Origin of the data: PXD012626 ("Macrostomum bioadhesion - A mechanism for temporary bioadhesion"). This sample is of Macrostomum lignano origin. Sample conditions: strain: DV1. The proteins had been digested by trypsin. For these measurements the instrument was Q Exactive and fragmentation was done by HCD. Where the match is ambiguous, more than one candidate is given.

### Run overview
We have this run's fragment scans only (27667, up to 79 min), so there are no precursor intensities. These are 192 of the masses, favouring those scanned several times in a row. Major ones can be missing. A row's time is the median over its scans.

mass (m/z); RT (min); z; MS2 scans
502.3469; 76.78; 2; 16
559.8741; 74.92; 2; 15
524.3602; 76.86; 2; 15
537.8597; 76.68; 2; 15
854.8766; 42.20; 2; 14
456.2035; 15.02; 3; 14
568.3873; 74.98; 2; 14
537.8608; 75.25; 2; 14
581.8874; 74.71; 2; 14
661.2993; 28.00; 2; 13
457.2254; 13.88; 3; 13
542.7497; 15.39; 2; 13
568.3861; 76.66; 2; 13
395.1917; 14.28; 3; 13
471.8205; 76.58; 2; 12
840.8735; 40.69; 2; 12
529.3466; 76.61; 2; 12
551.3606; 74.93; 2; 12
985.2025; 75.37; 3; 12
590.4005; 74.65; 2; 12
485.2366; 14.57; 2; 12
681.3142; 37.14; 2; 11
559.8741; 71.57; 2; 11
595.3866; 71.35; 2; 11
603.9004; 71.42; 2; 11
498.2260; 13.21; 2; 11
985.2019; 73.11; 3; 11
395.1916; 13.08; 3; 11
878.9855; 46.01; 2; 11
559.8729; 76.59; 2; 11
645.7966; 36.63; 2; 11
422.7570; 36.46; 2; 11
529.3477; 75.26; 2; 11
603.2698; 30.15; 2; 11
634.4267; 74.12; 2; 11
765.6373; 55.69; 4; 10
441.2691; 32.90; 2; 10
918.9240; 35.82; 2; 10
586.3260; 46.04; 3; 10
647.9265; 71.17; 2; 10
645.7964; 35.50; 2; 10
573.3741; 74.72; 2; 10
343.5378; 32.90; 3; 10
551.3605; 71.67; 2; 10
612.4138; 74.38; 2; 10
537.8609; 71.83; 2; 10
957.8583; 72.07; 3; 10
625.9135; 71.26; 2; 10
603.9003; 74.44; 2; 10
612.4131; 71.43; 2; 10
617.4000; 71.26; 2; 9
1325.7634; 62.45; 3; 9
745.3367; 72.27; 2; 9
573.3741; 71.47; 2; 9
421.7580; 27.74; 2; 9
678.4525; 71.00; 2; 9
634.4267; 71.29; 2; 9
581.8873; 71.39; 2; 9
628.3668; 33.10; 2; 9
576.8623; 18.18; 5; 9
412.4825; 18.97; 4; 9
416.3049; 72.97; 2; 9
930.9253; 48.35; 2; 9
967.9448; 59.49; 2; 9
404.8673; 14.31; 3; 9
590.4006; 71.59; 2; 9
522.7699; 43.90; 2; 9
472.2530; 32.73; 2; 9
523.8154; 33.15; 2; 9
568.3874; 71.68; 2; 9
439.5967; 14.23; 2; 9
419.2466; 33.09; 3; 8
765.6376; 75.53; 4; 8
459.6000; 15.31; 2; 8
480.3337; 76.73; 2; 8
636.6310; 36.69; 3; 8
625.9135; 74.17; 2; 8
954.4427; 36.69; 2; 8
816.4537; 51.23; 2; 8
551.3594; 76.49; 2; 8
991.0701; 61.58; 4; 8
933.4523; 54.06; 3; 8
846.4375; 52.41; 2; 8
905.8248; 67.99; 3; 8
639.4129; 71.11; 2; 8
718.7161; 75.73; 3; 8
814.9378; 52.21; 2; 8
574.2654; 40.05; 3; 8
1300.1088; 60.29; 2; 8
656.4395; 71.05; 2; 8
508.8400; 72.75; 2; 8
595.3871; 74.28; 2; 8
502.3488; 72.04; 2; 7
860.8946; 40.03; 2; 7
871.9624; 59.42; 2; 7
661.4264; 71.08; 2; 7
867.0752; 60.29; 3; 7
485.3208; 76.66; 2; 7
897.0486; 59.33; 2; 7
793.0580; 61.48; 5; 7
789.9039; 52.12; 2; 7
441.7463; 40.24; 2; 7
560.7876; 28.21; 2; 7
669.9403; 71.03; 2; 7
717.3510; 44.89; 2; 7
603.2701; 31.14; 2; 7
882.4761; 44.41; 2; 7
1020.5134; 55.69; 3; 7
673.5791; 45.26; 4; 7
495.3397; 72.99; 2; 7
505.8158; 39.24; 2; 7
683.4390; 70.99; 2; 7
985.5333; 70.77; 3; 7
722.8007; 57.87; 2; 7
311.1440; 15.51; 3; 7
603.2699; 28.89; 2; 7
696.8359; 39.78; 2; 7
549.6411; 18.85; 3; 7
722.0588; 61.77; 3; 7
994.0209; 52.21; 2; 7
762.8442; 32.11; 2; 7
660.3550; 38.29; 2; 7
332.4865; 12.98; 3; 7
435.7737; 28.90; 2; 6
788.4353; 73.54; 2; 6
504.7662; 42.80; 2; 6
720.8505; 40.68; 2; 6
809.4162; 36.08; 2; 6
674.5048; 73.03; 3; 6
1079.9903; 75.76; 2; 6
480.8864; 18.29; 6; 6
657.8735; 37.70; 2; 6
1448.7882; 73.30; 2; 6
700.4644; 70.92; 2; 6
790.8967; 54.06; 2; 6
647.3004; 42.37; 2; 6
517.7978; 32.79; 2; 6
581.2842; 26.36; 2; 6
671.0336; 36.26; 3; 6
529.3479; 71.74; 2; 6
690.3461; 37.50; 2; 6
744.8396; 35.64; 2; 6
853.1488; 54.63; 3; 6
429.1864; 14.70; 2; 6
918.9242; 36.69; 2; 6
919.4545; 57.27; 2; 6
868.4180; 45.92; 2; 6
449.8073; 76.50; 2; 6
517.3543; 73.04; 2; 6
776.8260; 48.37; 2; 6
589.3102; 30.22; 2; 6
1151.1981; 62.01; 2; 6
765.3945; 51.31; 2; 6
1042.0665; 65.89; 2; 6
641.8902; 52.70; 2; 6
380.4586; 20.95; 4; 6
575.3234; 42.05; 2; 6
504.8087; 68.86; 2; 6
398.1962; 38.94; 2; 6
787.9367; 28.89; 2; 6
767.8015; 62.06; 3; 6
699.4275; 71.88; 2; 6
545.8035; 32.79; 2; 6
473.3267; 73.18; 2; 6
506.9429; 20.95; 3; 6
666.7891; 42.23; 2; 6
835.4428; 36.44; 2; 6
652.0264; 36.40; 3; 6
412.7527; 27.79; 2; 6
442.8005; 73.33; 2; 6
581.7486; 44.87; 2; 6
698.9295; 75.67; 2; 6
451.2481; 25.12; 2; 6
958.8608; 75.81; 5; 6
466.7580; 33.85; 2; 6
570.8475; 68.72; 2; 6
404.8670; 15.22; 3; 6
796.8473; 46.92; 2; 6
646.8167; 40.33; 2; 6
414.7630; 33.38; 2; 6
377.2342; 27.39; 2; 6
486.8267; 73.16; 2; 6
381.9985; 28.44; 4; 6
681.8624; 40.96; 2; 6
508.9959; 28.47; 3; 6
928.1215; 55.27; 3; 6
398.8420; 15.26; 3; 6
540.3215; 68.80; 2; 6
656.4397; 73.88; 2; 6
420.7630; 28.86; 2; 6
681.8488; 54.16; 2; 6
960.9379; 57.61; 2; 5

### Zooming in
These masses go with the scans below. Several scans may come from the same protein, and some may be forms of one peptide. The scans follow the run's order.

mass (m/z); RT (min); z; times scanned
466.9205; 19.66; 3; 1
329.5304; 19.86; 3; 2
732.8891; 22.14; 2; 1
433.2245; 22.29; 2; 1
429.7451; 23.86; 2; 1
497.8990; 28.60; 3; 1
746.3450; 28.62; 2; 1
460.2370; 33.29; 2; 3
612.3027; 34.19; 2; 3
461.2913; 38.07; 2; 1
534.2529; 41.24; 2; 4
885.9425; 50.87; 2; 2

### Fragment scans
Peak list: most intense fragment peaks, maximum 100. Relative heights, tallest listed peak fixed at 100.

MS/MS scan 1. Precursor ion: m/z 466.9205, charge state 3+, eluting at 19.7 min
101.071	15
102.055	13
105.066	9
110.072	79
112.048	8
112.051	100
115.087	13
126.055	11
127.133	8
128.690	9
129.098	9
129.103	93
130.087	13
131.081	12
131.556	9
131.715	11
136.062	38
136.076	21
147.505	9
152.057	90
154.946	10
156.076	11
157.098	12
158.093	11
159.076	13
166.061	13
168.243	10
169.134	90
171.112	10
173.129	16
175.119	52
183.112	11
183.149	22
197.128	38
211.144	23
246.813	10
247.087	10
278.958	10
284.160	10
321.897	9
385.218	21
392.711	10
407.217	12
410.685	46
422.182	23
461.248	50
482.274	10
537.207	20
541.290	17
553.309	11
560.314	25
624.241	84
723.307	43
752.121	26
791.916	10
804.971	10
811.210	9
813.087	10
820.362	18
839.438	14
Best match: IRDPATGQVSQAR - good, 90%
Fragment annotation:
ion	m/z
Imm-Q	101.071
y1-NH3+	158.093
y1+	175.119
b3+	385.218
y4+	461.248
b4+	482.274
b5+	553.309
y5+	560.314
b8+	839.438

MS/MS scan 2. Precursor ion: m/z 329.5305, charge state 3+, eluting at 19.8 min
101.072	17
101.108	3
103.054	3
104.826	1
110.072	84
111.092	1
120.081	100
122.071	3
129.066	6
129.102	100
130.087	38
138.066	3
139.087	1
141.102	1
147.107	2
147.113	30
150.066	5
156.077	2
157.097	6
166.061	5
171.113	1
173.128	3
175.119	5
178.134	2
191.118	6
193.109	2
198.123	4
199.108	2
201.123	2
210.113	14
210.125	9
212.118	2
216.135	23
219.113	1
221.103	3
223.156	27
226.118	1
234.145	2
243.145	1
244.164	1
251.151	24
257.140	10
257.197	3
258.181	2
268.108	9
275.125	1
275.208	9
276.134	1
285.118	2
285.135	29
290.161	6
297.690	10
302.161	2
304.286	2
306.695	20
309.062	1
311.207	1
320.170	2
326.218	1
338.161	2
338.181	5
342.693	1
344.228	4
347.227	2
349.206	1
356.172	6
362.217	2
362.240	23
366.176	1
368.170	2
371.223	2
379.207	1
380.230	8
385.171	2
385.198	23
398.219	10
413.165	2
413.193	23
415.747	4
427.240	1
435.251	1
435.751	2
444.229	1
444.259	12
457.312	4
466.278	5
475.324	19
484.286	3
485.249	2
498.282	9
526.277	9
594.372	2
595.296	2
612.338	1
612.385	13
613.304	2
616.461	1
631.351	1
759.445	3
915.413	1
Best match: VGAFHISKK - firm, 99%
Fragment annotation:
ion	m/z
internal GA-CO	101.072
Imm-K	101.108
Imm-H	110.072
Imm-F	120.081
internal GA	129.066
a2+	129.102
y1-NH3+	130.087
b2-H2O+	139.087
y1+	147.113
b2+	157.097
internal IS-CO	173.128
internal AF-CO	191.118
internal SK-H2O	198.123
internal IS	201.123
b3-H2O+	210.125
internal SK	216.135
internal AF	219.113
internal HI-CO	223.156
internal HI	251.151
internal FH-CO	257.140
y2-H2O+	257.197
y2-NH3+	258.181
y2+	275.208
internal GAF	276.134
internal FH	285.135
y5-H2O++	297.690
y5++	306.695
internal HIS-H2O	320.170
internal HIS	338.181
y3-H2O+	344.228
internal AFH	356.172
y3+	362.240
y6-H2O++	371.223
y6++	380.230
internal FHI	398.219
internal GAFH	413.193
y7++	415.747
y8-H2O++	435.251
y8++	444.259
y4-H2O+	457.312
internal HISK	466.278
y4+	475.324
internal FHIS	485.249
y5-H2O+	594.372
y5+	612.385
y6+	759.445

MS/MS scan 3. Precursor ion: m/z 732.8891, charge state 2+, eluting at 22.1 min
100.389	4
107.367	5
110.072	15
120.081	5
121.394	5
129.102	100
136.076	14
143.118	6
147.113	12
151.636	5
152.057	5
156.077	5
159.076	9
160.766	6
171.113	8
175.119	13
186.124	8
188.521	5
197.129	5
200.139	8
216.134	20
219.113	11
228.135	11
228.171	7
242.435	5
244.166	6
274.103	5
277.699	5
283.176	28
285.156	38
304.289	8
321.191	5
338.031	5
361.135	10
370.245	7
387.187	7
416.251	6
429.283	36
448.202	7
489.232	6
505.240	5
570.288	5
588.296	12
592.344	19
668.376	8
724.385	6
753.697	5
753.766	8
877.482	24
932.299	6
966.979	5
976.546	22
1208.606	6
Best match: ASDSKVGIDYPGKK - tentative, 50%; else ASDSKVGLDYPGKK - tentative, 50%
Mass alone cannot separate the I and L versions.
Fragment annotation, taking the likeliest candidate:
ion	m/z
y1-H2O+	129.102
Imm-Y	136.076
y1+	147.113
b2+	159.076
b3+	274.103
internal PGK	283.176
b4+	361.135
y4+	429.283
b5+	489.232
b6-H2O+	570.288
b6+	588.296
y5+	592.344
y8+	877.482
y9+	976.546

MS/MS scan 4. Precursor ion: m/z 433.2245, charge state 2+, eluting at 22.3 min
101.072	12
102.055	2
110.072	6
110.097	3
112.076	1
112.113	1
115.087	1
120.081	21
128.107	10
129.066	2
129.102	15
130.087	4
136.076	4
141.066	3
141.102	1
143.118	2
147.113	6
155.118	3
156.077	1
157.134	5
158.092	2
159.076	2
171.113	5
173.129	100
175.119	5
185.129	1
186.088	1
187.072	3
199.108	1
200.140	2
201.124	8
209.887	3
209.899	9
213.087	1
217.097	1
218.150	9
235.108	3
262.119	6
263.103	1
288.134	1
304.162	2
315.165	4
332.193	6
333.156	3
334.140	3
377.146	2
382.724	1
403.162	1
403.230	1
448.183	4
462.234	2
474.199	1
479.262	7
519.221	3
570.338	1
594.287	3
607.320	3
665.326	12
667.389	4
Best match: TVADFNAK - firm, 99%
Fragment annotation:
ion	m/z
Imm-F	120.081
y1-H2O+	129.102
y1-NH3+	130.087
internal VA-CO	143.118
y1+	147.113
internal NA-CO	158.092
internal AD-CO	159.076
internal VA	171.113
a2+	173.129
internal NA	186.088
internal AD	187.072
y2-H2O+	200.140
b2+	201.124
y2+	218.150
internal DF-CO	235.108
internal FN	262.119
internal DF	263.103
y3-NH3+	315.165
y3+	332.193
internal FNA	333.156
internal ADF	334.140
internal DFN	377.146
internal ADFN	448.183
y4-NH3+	462.234
y4+	479.262
y5+	594.287
y6+	665.326

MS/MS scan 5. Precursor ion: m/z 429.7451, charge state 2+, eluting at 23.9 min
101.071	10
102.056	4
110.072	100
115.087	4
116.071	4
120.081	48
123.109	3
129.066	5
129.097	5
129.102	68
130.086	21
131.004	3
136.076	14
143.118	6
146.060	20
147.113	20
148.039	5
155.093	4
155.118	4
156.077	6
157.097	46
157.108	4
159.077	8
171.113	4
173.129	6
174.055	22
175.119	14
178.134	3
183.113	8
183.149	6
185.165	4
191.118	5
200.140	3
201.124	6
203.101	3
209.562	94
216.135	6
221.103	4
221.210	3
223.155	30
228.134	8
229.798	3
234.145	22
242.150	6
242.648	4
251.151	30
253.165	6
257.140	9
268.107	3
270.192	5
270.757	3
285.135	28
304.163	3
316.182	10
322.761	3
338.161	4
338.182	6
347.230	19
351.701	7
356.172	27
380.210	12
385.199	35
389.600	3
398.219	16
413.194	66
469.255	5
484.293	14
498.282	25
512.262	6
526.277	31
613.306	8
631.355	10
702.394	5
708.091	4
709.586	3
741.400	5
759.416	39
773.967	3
Relative to scan 2, this peptide measures about 128.09 Da lighter. Recurring here: that scan's b2+ and y1+. Moved by the same mass, divided by the ion's charge: that scan's y3+ to 234.145 (y2+ here), y4+ to 347.230 (y3+ here), y5+ to 484.293 (y4+ here), y5++ to 242.648 (y4++ here), y6+ to 631.355 (y5+ here).
Best match: VGAFHISK - firm, 99%
Fragment annotation:
ion	m/z
internal GA-CO	101.071
Imm-H	110.072
Imm-F	120.081
internal GA	129.066
a2+	129.102
y1-NH3+	130.086
y1+	147.113
b2+	157.097
internal IS-CO	173.129
internal IS-H2O	183.113
a3+	200.140
internal IS	201.124
y2-H2O+	216.135
internal HI-CO	223.155
b3+	228.134
y2+	234.145
y4++	242.648
internal HI	251.151
internal FH-CO	257.140
internal FH	285.135
y5++	316.182
internal HIS	338.182
y3+	347.230
y6++	351.701
internal AFH	356.172
y7++	380.210
internal FHI	398.219
internal GAFH	413.194
internal AFHI	469.255
y4+	484.293
b5+	512.262
y5+	631.355
y6+	702.394
y7-H2O+	741.400
y7+	759.416

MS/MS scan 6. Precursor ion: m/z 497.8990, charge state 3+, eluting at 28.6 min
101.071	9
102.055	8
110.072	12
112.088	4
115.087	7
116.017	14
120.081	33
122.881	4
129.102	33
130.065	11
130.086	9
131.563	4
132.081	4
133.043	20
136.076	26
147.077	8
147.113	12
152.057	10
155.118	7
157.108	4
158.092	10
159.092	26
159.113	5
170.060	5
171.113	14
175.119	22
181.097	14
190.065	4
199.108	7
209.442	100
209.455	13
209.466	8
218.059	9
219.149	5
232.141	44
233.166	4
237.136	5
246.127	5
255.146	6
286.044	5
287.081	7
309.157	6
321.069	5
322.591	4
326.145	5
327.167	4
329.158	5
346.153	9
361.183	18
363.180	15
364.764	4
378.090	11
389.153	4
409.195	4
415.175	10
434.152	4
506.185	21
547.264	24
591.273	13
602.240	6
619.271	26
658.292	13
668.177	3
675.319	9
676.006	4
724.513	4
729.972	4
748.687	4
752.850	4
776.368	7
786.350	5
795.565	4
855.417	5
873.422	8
Best match: KGC(+57.02)C(+57.02)LPTQWEGR - firm, 99%
Fragment annotation:
ion	m/z
Imm-Q	101.071
Imm-E	102.055
Imm-R-NH3	112.088
Imm-C(cam)	133.043
y1-H2O+	157.108
y1-NH3+	158.092
Imm-W	159.092
y1+	175.119
y3++	181.097
y2+	232.141
internal PTQ-H2O	309.157
internal PTQ	327.167
y5-H2O++	329.158
b3+	346.153
y3+	361.183
internal GC(+57.02)C(+57.02)	378.090
internal C(+57.02)C(+57.02)L	434.152
b4+	506.185
y4+	547.264
a5+	591.273
b5-NH3+	602.240
b5+	619.271
y5-NH3+	658.292
y5+	675.319
y6+	776.368
y7-H2O+	855.417
y7+	873.422

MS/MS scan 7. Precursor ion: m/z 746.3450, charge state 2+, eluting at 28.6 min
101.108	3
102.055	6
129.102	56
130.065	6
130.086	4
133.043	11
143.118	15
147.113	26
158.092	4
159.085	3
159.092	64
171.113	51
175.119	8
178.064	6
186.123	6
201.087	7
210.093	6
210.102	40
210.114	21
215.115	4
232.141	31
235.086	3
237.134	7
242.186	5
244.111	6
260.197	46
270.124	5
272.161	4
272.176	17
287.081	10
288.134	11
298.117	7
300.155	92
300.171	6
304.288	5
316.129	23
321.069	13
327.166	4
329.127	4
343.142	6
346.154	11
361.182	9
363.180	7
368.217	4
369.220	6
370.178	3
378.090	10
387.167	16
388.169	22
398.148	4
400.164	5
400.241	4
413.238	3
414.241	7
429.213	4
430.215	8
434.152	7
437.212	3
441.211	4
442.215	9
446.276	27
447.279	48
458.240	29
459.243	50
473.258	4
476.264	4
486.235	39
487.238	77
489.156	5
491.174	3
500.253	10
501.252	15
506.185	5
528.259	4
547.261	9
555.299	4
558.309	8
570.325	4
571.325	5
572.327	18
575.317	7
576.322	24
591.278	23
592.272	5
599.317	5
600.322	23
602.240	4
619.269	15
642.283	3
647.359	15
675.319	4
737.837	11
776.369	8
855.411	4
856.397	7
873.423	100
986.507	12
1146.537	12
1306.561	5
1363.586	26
Same neutral mass as scan 6, at another charge and at about the same time. Recurring here: scan 6's b5+, y1+, y2+, y3+, y4+, y5+, y6+ and y7+.
Best match: KGC(+57.02)C(+57.02)LPTQWEGR - firm, 99%
Fragment annotation:
ion	m/z
a1+	101.108
Imm-E	102.055
Imm-C(cam)	133.043
y1-NH3+	158.092
Imm-W	159.092
y1+	175.119
b2+	186.123
y2-NH3+	215.115
y2+	232.141
internal PTQ	327.166
b3-NH3+	329.127
b3+	346.154
y3+	361.182
internal GC(+57.02)C(+57.02)	378.090
internal C(+57.02)C(+57.02)L	434.152
y7++	437.212
b4-NH3+	489.156
internal GC(+57.02)C(+57.02)L	491.174
b4+	506.185
y4+	547.261
a5+	591.278
b5-NH3+	602.240
b5+	619.269
internal PTQWE	642.283
y5+	675.319
parent-NH3++	737.837
y6+	776.369
y7-H2O+	855.411
y7-NH3+	856.397
y7+	873.423
y8+	986.507
y9+	1146.537
y10+	1306.561
y11+	1363.586

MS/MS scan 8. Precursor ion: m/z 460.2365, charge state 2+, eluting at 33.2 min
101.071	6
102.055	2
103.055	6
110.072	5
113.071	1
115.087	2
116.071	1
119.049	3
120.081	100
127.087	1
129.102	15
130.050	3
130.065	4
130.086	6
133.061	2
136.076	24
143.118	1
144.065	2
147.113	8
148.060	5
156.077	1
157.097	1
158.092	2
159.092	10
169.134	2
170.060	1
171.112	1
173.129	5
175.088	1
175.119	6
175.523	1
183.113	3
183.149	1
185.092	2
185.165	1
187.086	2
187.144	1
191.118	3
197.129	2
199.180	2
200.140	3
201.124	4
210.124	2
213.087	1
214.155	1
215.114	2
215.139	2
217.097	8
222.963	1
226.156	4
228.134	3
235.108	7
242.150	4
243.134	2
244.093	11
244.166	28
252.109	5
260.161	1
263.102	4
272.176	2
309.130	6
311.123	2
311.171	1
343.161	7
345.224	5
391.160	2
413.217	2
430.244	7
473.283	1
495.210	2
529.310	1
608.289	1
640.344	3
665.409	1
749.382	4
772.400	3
Best match: FDQVWPK - firm, 99%
Fragment annotation:
ion	m/z
Imm-Q	101.071
Imm-F	120.081
y1-H2O+	129.102
y1-NH3+	130.086
y1+	147.113
Imm-W	159.092
internal QV-CO	200.140
y2-H2O+	226.156
internal QV	228.134
a2+	235.108
internal DQ	244.093
y2+	244.166
b2+	263.102
internal DQV	343.161
b3+	391.160
y3-NH3+	413.217
y3+	430.244
y4+	529.310
y5-NH3+	640.344
y6+	772.400

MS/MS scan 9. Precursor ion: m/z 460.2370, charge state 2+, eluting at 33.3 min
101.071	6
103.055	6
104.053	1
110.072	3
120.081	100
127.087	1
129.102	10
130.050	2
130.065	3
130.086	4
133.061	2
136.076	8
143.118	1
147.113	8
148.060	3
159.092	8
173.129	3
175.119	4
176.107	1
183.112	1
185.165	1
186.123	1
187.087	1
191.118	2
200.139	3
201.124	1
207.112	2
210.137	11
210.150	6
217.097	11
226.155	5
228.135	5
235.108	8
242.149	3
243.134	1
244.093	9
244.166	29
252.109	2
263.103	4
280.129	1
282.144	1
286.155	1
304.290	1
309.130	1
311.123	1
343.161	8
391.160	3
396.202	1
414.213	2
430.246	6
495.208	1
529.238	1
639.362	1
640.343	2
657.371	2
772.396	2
Same precursor as scan 8 and at about the same time. The peaks in common include that scan's b2+, b3+, y1+, y2+, y3+ and y6+.
Best match: FDQVWPK - firm, 99%
Fragment annotation:
ion	m/z
Imm-Q	101.071
Imm-F	120.081
y1-H2O+	129.102
y1-NH3+	130.086
y1+	147.113
Imm-W	159.092
internal QV-CO	200.139
y2-H2O+	226.155
internal QV	228.135
a2+	235.108
internal DQ	244.093
y2+	244.166
b2+	263.103
internal VW	286.155
internal DQV	343.161
b3+	391.160
internal QVW	414.213
y3+	430.246
internal DQVW	529.238
y5-NH3+	640.343
y5+	657.371
y6+	772.396

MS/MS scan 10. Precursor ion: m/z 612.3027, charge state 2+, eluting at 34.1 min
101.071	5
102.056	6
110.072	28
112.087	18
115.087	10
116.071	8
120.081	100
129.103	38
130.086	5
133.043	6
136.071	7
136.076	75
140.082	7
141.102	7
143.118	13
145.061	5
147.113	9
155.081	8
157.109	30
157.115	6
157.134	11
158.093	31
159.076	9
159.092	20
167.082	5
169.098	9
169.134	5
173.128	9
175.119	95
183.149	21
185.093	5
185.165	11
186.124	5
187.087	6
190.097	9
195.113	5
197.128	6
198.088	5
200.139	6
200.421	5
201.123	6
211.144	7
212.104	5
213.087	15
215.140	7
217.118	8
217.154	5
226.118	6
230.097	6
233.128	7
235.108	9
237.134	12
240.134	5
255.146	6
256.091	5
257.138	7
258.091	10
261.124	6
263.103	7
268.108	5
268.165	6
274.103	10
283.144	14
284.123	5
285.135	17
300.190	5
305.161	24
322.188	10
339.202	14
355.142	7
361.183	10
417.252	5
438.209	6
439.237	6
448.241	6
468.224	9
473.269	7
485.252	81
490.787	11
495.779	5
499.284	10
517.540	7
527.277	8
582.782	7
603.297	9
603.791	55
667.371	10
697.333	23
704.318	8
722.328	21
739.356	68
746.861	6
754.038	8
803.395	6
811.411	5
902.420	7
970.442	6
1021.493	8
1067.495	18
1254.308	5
Best match: RPC(+57.02)IPDYFR - firm, 99%
Fragment annotation:
ion	m/z
Imm-R-NH3	112.087
Imm-F	120.081
Imm-C(cam)	133.043
Imm-Y	136.076
y1-H2O+	157.109
y1-NH3+	158.093
y1+	175.119
internal IP-CO	183.149
internal PD-CO	185.093
internal IP	211.144
internal PD	213.087
internal PC(+57.02)-CO	230.097
b2-NH3+	237.134
internal PC(+57.02)	258.091
y2-NH3+	305.161
y2+	322.188
y3-NH3+	468.224
y3+	485.252
a4+	499.284
b4+	527.277
parent-H2O++	603.297
parent-NH3++	603.791
y5+	697.333
b6-NH3+	722.328
b6+	739.356
b7+	902.420
y7+	970.442
y8+	1067.495

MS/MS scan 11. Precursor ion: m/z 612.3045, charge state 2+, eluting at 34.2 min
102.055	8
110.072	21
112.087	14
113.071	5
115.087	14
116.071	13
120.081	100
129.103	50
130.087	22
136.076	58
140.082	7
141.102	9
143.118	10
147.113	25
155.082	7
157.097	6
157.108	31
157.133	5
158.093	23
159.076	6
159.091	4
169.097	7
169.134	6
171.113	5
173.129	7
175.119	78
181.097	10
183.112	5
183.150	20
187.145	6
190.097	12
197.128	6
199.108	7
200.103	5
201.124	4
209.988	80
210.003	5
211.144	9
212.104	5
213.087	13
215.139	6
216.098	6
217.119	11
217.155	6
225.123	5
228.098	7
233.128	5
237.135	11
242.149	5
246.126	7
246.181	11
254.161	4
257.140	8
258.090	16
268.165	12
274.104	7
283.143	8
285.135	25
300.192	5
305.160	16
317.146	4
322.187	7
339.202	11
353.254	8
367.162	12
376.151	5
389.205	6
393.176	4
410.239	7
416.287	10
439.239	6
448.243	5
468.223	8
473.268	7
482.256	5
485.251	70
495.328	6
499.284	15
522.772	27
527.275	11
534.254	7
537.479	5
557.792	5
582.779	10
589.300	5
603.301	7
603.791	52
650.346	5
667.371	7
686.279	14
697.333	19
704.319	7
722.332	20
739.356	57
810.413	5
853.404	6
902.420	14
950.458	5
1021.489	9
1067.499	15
The same precursor as scan 10 and at about the same time. Recurring here: that scan's b4+, b6+, b7+, y1+, y2+, y3+, y5+ and y8+.
Best match: RPC(+57.02)IPDYFR - firm, 99%
Fragment annotation:
ion	m/z
Imm-R-NH3	112.087
Imm-F	120.081
Imm-Y	136.076
y1-H2O+	157.108
y1-NH3+	158.093
y1+	175.119
internal IP-CO	183.150
internal IP	211.144
internal PD	213.087
b2-NH3+	237.135
b2+	254.161
internal PC(+57.02)	258.090
y2-NH3+	305.160
y2+	322.187
internal PDY	376.151
y3-NH3+	468.223
y3+	485.251
a4+	499.284
b4+	527.275
y8++	534.254
parent-H2O++	603.301
parent-NH3++	603.791
y5+	697.333
b6-NH3+	722.332
b6+	739.356
y6+	810.413
b7+	902.420
y8+	1067.499

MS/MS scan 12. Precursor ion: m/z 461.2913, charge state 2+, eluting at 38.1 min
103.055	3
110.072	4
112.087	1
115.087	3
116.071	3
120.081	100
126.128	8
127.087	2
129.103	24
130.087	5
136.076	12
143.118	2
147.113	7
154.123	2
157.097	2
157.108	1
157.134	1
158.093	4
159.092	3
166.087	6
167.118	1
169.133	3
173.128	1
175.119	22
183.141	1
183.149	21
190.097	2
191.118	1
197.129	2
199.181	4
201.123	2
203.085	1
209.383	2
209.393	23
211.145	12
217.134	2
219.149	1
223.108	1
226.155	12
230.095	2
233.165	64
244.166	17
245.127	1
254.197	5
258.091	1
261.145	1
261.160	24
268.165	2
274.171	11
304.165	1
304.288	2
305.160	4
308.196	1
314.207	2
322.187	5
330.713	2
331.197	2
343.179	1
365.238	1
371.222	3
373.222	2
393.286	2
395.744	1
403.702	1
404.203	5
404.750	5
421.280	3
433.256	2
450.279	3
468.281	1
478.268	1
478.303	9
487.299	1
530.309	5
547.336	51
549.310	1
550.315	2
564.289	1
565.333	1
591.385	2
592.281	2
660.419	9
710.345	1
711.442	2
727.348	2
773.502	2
Best match: FLIPKFR isolated at M+1 - firm, 99%
Fragment annotation:
ion	m/z
Imm-R-NH3	112.087
Imm-F	120.081
y1-H2O+	157.108
y1-NH3+	158.093
y1+	175.119
internal IP-CO	183.149
internal IP	211.145
internal PK	226.155
a2+	233.165
b2+	261.160
y4++	274.171
y2-NH3+	305.160
y2+	322.187
y5++	330.713
internal PKF	373.222
y3-NH3+	433.256
y3+	450.279
y4-NH3+	530.309
y4+	547.336
y5+	660.419
y6+	773.502

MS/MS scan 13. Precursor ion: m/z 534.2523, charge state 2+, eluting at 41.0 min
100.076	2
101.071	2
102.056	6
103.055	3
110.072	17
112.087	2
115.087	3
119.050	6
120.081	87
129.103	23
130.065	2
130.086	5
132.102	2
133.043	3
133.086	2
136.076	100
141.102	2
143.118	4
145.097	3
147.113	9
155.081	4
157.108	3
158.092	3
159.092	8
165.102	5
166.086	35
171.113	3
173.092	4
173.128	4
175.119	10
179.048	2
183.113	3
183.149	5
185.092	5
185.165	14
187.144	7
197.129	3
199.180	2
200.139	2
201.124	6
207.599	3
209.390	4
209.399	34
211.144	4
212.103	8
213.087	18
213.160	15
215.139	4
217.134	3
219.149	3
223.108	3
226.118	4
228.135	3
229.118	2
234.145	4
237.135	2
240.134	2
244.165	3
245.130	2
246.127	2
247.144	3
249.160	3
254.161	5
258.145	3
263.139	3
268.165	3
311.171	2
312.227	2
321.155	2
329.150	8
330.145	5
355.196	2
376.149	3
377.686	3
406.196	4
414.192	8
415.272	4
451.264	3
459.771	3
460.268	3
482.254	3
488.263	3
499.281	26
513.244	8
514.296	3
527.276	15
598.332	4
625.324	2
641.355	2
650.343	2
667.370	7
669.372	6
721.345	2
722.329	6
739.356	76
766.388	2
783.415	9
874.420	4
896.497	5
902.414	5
Compared with scan 10, this peptide measures about 156.10 Da lighter. Shared peaks include that scan's b4+, b6+ and b7+. Moved by the same mass: scan 10's y2+ to 166.086 (y1+ here), y3+ to 329.150 (y2+ here).
Best match: RPC(+57.02)IPDYF - good, 95%
Fragment annotation:
ion	m/z
Imm-R-NH3	112.087
Imm-F	120.081
Imm-C(cam)	133.043
Imm-Y	136.076
y1+	166.086
internal IP-CO	183.149
internal PD-CO	185.092
internal IP	211.144
internal PD	213.087
b2-NH3+	237.135
b2+	254.161
y2+	329.150
internal PDY	376.149
b3+	414.192
a4+	499.281
b4+	527.276
b6-H2O+	721.345
b6-NH3+	722.329
b6+	739.356
a7+	874.420
b7+	902.414

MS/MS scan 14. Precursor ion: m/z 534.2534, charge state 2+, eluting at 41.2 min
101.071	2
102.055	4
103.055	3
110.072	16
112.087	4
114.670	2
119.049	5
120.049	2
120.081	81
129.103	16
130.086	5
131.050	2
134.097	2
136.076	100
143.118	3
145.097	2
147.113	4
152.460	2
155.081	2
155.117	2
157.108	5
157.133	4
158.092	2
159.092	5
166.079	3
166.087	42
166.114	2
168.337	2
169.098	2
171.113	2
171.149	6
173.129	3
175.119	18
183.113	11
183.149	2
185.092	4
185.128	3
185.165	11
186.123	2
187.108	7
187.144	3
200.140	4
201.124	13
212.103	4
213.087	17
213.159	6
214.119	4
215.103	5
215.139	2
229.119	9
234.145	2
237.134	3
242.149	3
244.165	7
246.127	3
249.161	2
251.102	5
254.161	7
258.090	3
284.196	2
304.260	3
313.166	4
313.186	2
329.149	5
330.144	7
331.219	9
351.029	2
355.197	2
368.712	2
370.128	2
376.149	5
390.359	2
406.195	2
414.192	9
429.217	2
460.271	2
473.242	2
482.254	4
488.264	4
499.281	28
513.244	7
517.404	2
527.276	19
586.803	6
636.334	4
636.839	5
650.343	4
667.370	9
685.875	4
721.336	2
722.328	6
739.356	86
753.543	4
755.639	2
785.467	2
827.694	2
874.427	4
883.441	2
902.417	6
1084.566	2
Same precursor as scan 13 and at about the same time. Recurring here: that scan's b2+, b3+, b4+, b6+, b7+, y1+ and y2+.
Best match: RPC(+57.02)IPDYF - good, 95%
Fragment annotation:
ion	m/z
Imm-R-NH3	112.087
Imm-F	120.081
Imm-Y	136.076
y1+	166.087
internal PD-CO	185.092
internal PD	213.087
b2-NH3+	237.134
b2+	254.161
internal PC(+57.02)	258.090
y2+	329.149
internal PDY	376.149
b3+	414.192
a4+	499.281
b4+	527.276
b6-NH3+	722.328
b6+	739.356
a7+	874.427
b7+	902.417

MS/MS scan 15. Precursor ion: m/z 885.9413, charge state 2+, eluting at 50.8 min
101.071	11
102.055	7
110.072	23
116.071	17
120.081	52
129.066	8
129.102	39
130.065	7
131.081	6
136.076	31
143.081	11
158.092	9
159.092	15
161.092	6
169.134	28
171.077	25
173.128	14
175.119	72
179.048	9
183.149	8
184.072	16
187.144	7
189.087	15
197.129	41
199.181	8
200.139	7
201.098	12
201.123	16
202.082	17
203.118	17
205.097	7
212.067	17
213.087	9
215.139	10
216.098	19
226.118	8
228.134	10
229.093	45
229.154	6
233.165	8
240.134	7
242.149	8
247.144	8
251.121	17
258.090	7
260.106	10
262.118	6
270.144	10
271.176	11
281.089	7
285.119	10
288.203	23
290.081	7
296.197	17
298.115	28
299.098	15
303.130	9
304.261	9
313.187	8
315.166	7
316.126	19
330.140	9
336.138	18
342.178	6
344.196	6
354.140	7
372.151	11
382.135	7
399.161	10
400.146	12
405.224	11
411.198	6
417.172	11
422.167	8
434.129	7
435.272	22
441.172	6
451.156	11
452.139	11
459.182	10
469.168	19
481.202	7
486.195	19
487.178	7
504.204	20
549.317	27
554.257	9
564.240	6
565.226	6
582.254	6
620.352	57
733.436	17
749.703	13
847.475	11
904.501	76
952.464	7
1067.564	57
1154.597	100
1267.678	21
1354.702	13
Best match: STNNSLSYGNIANFLR - firm, 99%
Fragment annotation:
ion	m/z
Imm-F	120.081
Imm-Y	136.076
y1-NH3+	158.092
a2+	161.092
b2-H2O+	171.077
internal SL-CO	173.128
y1+	175.119
internal NS-H2O	184.072
b2+	189.087
internal NI-CO	200.139
internal NN-CO	201.098
internal SL	201.123
internal NS	202.082
internal TN	216.098
internal NI	228.134
internal NN	229.093
internal NF	262.118
y2-NH3+	271.176
b3-H2O+	285.119
y2+	288.203
internal NNS-H2O	298.115
b3+	303.130
internal NSL	315.166
internal NNS	316.126
internal TNN	330.140
b4-H2O+	399.161
b4-NH3+	400.146
b4+	417.172
internal SYGN	422.167
y3+	435.272
b5-H2O+	486.195
b5-NH3+	487.178
b5+	504.204
y4+	549.317
y5+	620.352
y6+	733.436
y7+	847.475
y8+	904.501
y9+	1067.564
y10+	1154.597
y11+	1267.678
y12+	1354.702

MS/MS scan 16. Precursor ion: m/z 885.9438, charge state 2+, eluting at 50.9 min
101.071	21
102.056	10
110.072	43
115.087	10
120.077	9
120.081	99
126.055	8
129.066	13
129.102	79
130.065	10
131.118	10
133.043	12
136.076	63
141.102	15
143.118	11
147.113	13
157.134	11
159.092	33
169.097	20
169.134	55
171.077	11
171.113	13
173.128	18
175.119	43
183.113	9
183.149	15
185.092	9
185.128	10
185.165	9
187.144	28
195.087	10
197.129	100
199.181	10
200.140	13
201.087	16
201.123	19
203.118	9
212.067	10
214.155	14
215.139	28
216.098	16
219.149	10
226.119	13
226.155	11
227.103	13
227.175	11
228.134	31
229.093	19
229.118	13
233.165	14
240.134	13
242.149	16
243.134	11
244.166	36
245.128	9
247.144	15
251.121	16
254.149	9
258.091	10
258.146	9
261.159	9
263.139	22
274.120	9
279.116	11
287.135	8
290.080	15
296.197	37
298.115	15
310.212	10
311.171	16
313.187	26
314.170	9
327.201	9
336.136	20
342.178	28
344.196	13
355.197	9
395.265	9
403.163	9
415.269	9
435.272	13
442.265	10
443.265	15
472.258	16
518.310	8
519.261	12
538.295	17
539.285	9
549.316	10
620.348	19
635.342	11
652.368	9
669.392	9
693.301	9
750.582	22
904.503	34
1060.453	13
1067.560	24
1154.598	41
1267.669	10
Same precursor as scan 15 and at about the same time. Shared peaks include scan 15's y1+, y3+, y4+, y5+, y8+, y9+, y10+ and y11+.
Best match: STNNSLSYGNIANFLR - firm, 99%
Fragment annotation:
ion	m/z
Imm-F	120.081
Imm-Y	136.076
b2-H2O+	171.077
y1+	175.119
y3+	435.272
y4+	549.316
y5+	620.348
y8+	904.503
y9+	1067.560
y10+	1154.598
y11+	1267.669

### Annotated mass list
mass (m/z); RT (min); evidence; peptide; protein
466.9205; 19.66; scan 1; IRDPATGQVSQAR; Calcium-transporting ATPase (A0A267E4K2)
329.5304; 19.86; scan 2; VGAFHISKK; Protein virilizer (A0A1I8G339)
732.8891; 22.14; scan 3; ASDSKVGIDYPGKK (I or L uncertain); Protein virilizer (A0A1I8G339)
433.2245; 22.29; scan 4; TVADFNAK; Protein virilizer (A0A1I8G339)
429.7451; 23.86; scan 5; VGAFHISK; Protein virilizer (A0A1I8G339)
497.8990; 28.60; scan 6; KGC(+57.02)C(+57.02)LPTQWEGR; Protein virilizer (A0A1I8G339)
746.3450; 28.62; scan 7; KGC(+57.02)C(+57.02)LPTQWEGR; Protein virilizer (A0A1I8G339)
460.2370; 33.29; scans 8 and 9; FDQVWPK; Calcium-transporting ATPase (A0A267E4K2)
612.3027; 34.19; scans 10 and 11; RPC(+57.02)IPDYFR; a variant or close relative of Protein virilizer (A0A1I8G339)
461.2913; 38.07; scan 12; FLIPKFR isolated at M+1; Protein virilizer (A0A1I8G339)
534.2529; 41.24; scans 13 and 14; RPC(+57.02)IPDYF; a variant or close relative of Protein virilizer (A0A1I8G339)
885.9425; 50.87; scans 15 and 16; STNNSLSYGNIANFLR; Calcium-transporting ATPase (A0A267E4K2)

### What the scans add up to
- Scans 1, 8, 9, 15 and 16: 3 peptides of Calcium-transporting ATPase (BOX15_Mlig009734g1, A0A267E4K2). These scans cover residues 747-766 and 1141-1156 of its 1183 residues.
- Scans 2, 3, 4, 5, 6, 7, 10, 11, 12, 13 and 14: 8 peptides of Protein virilizer (A0A1I8G339) or of its close relatives.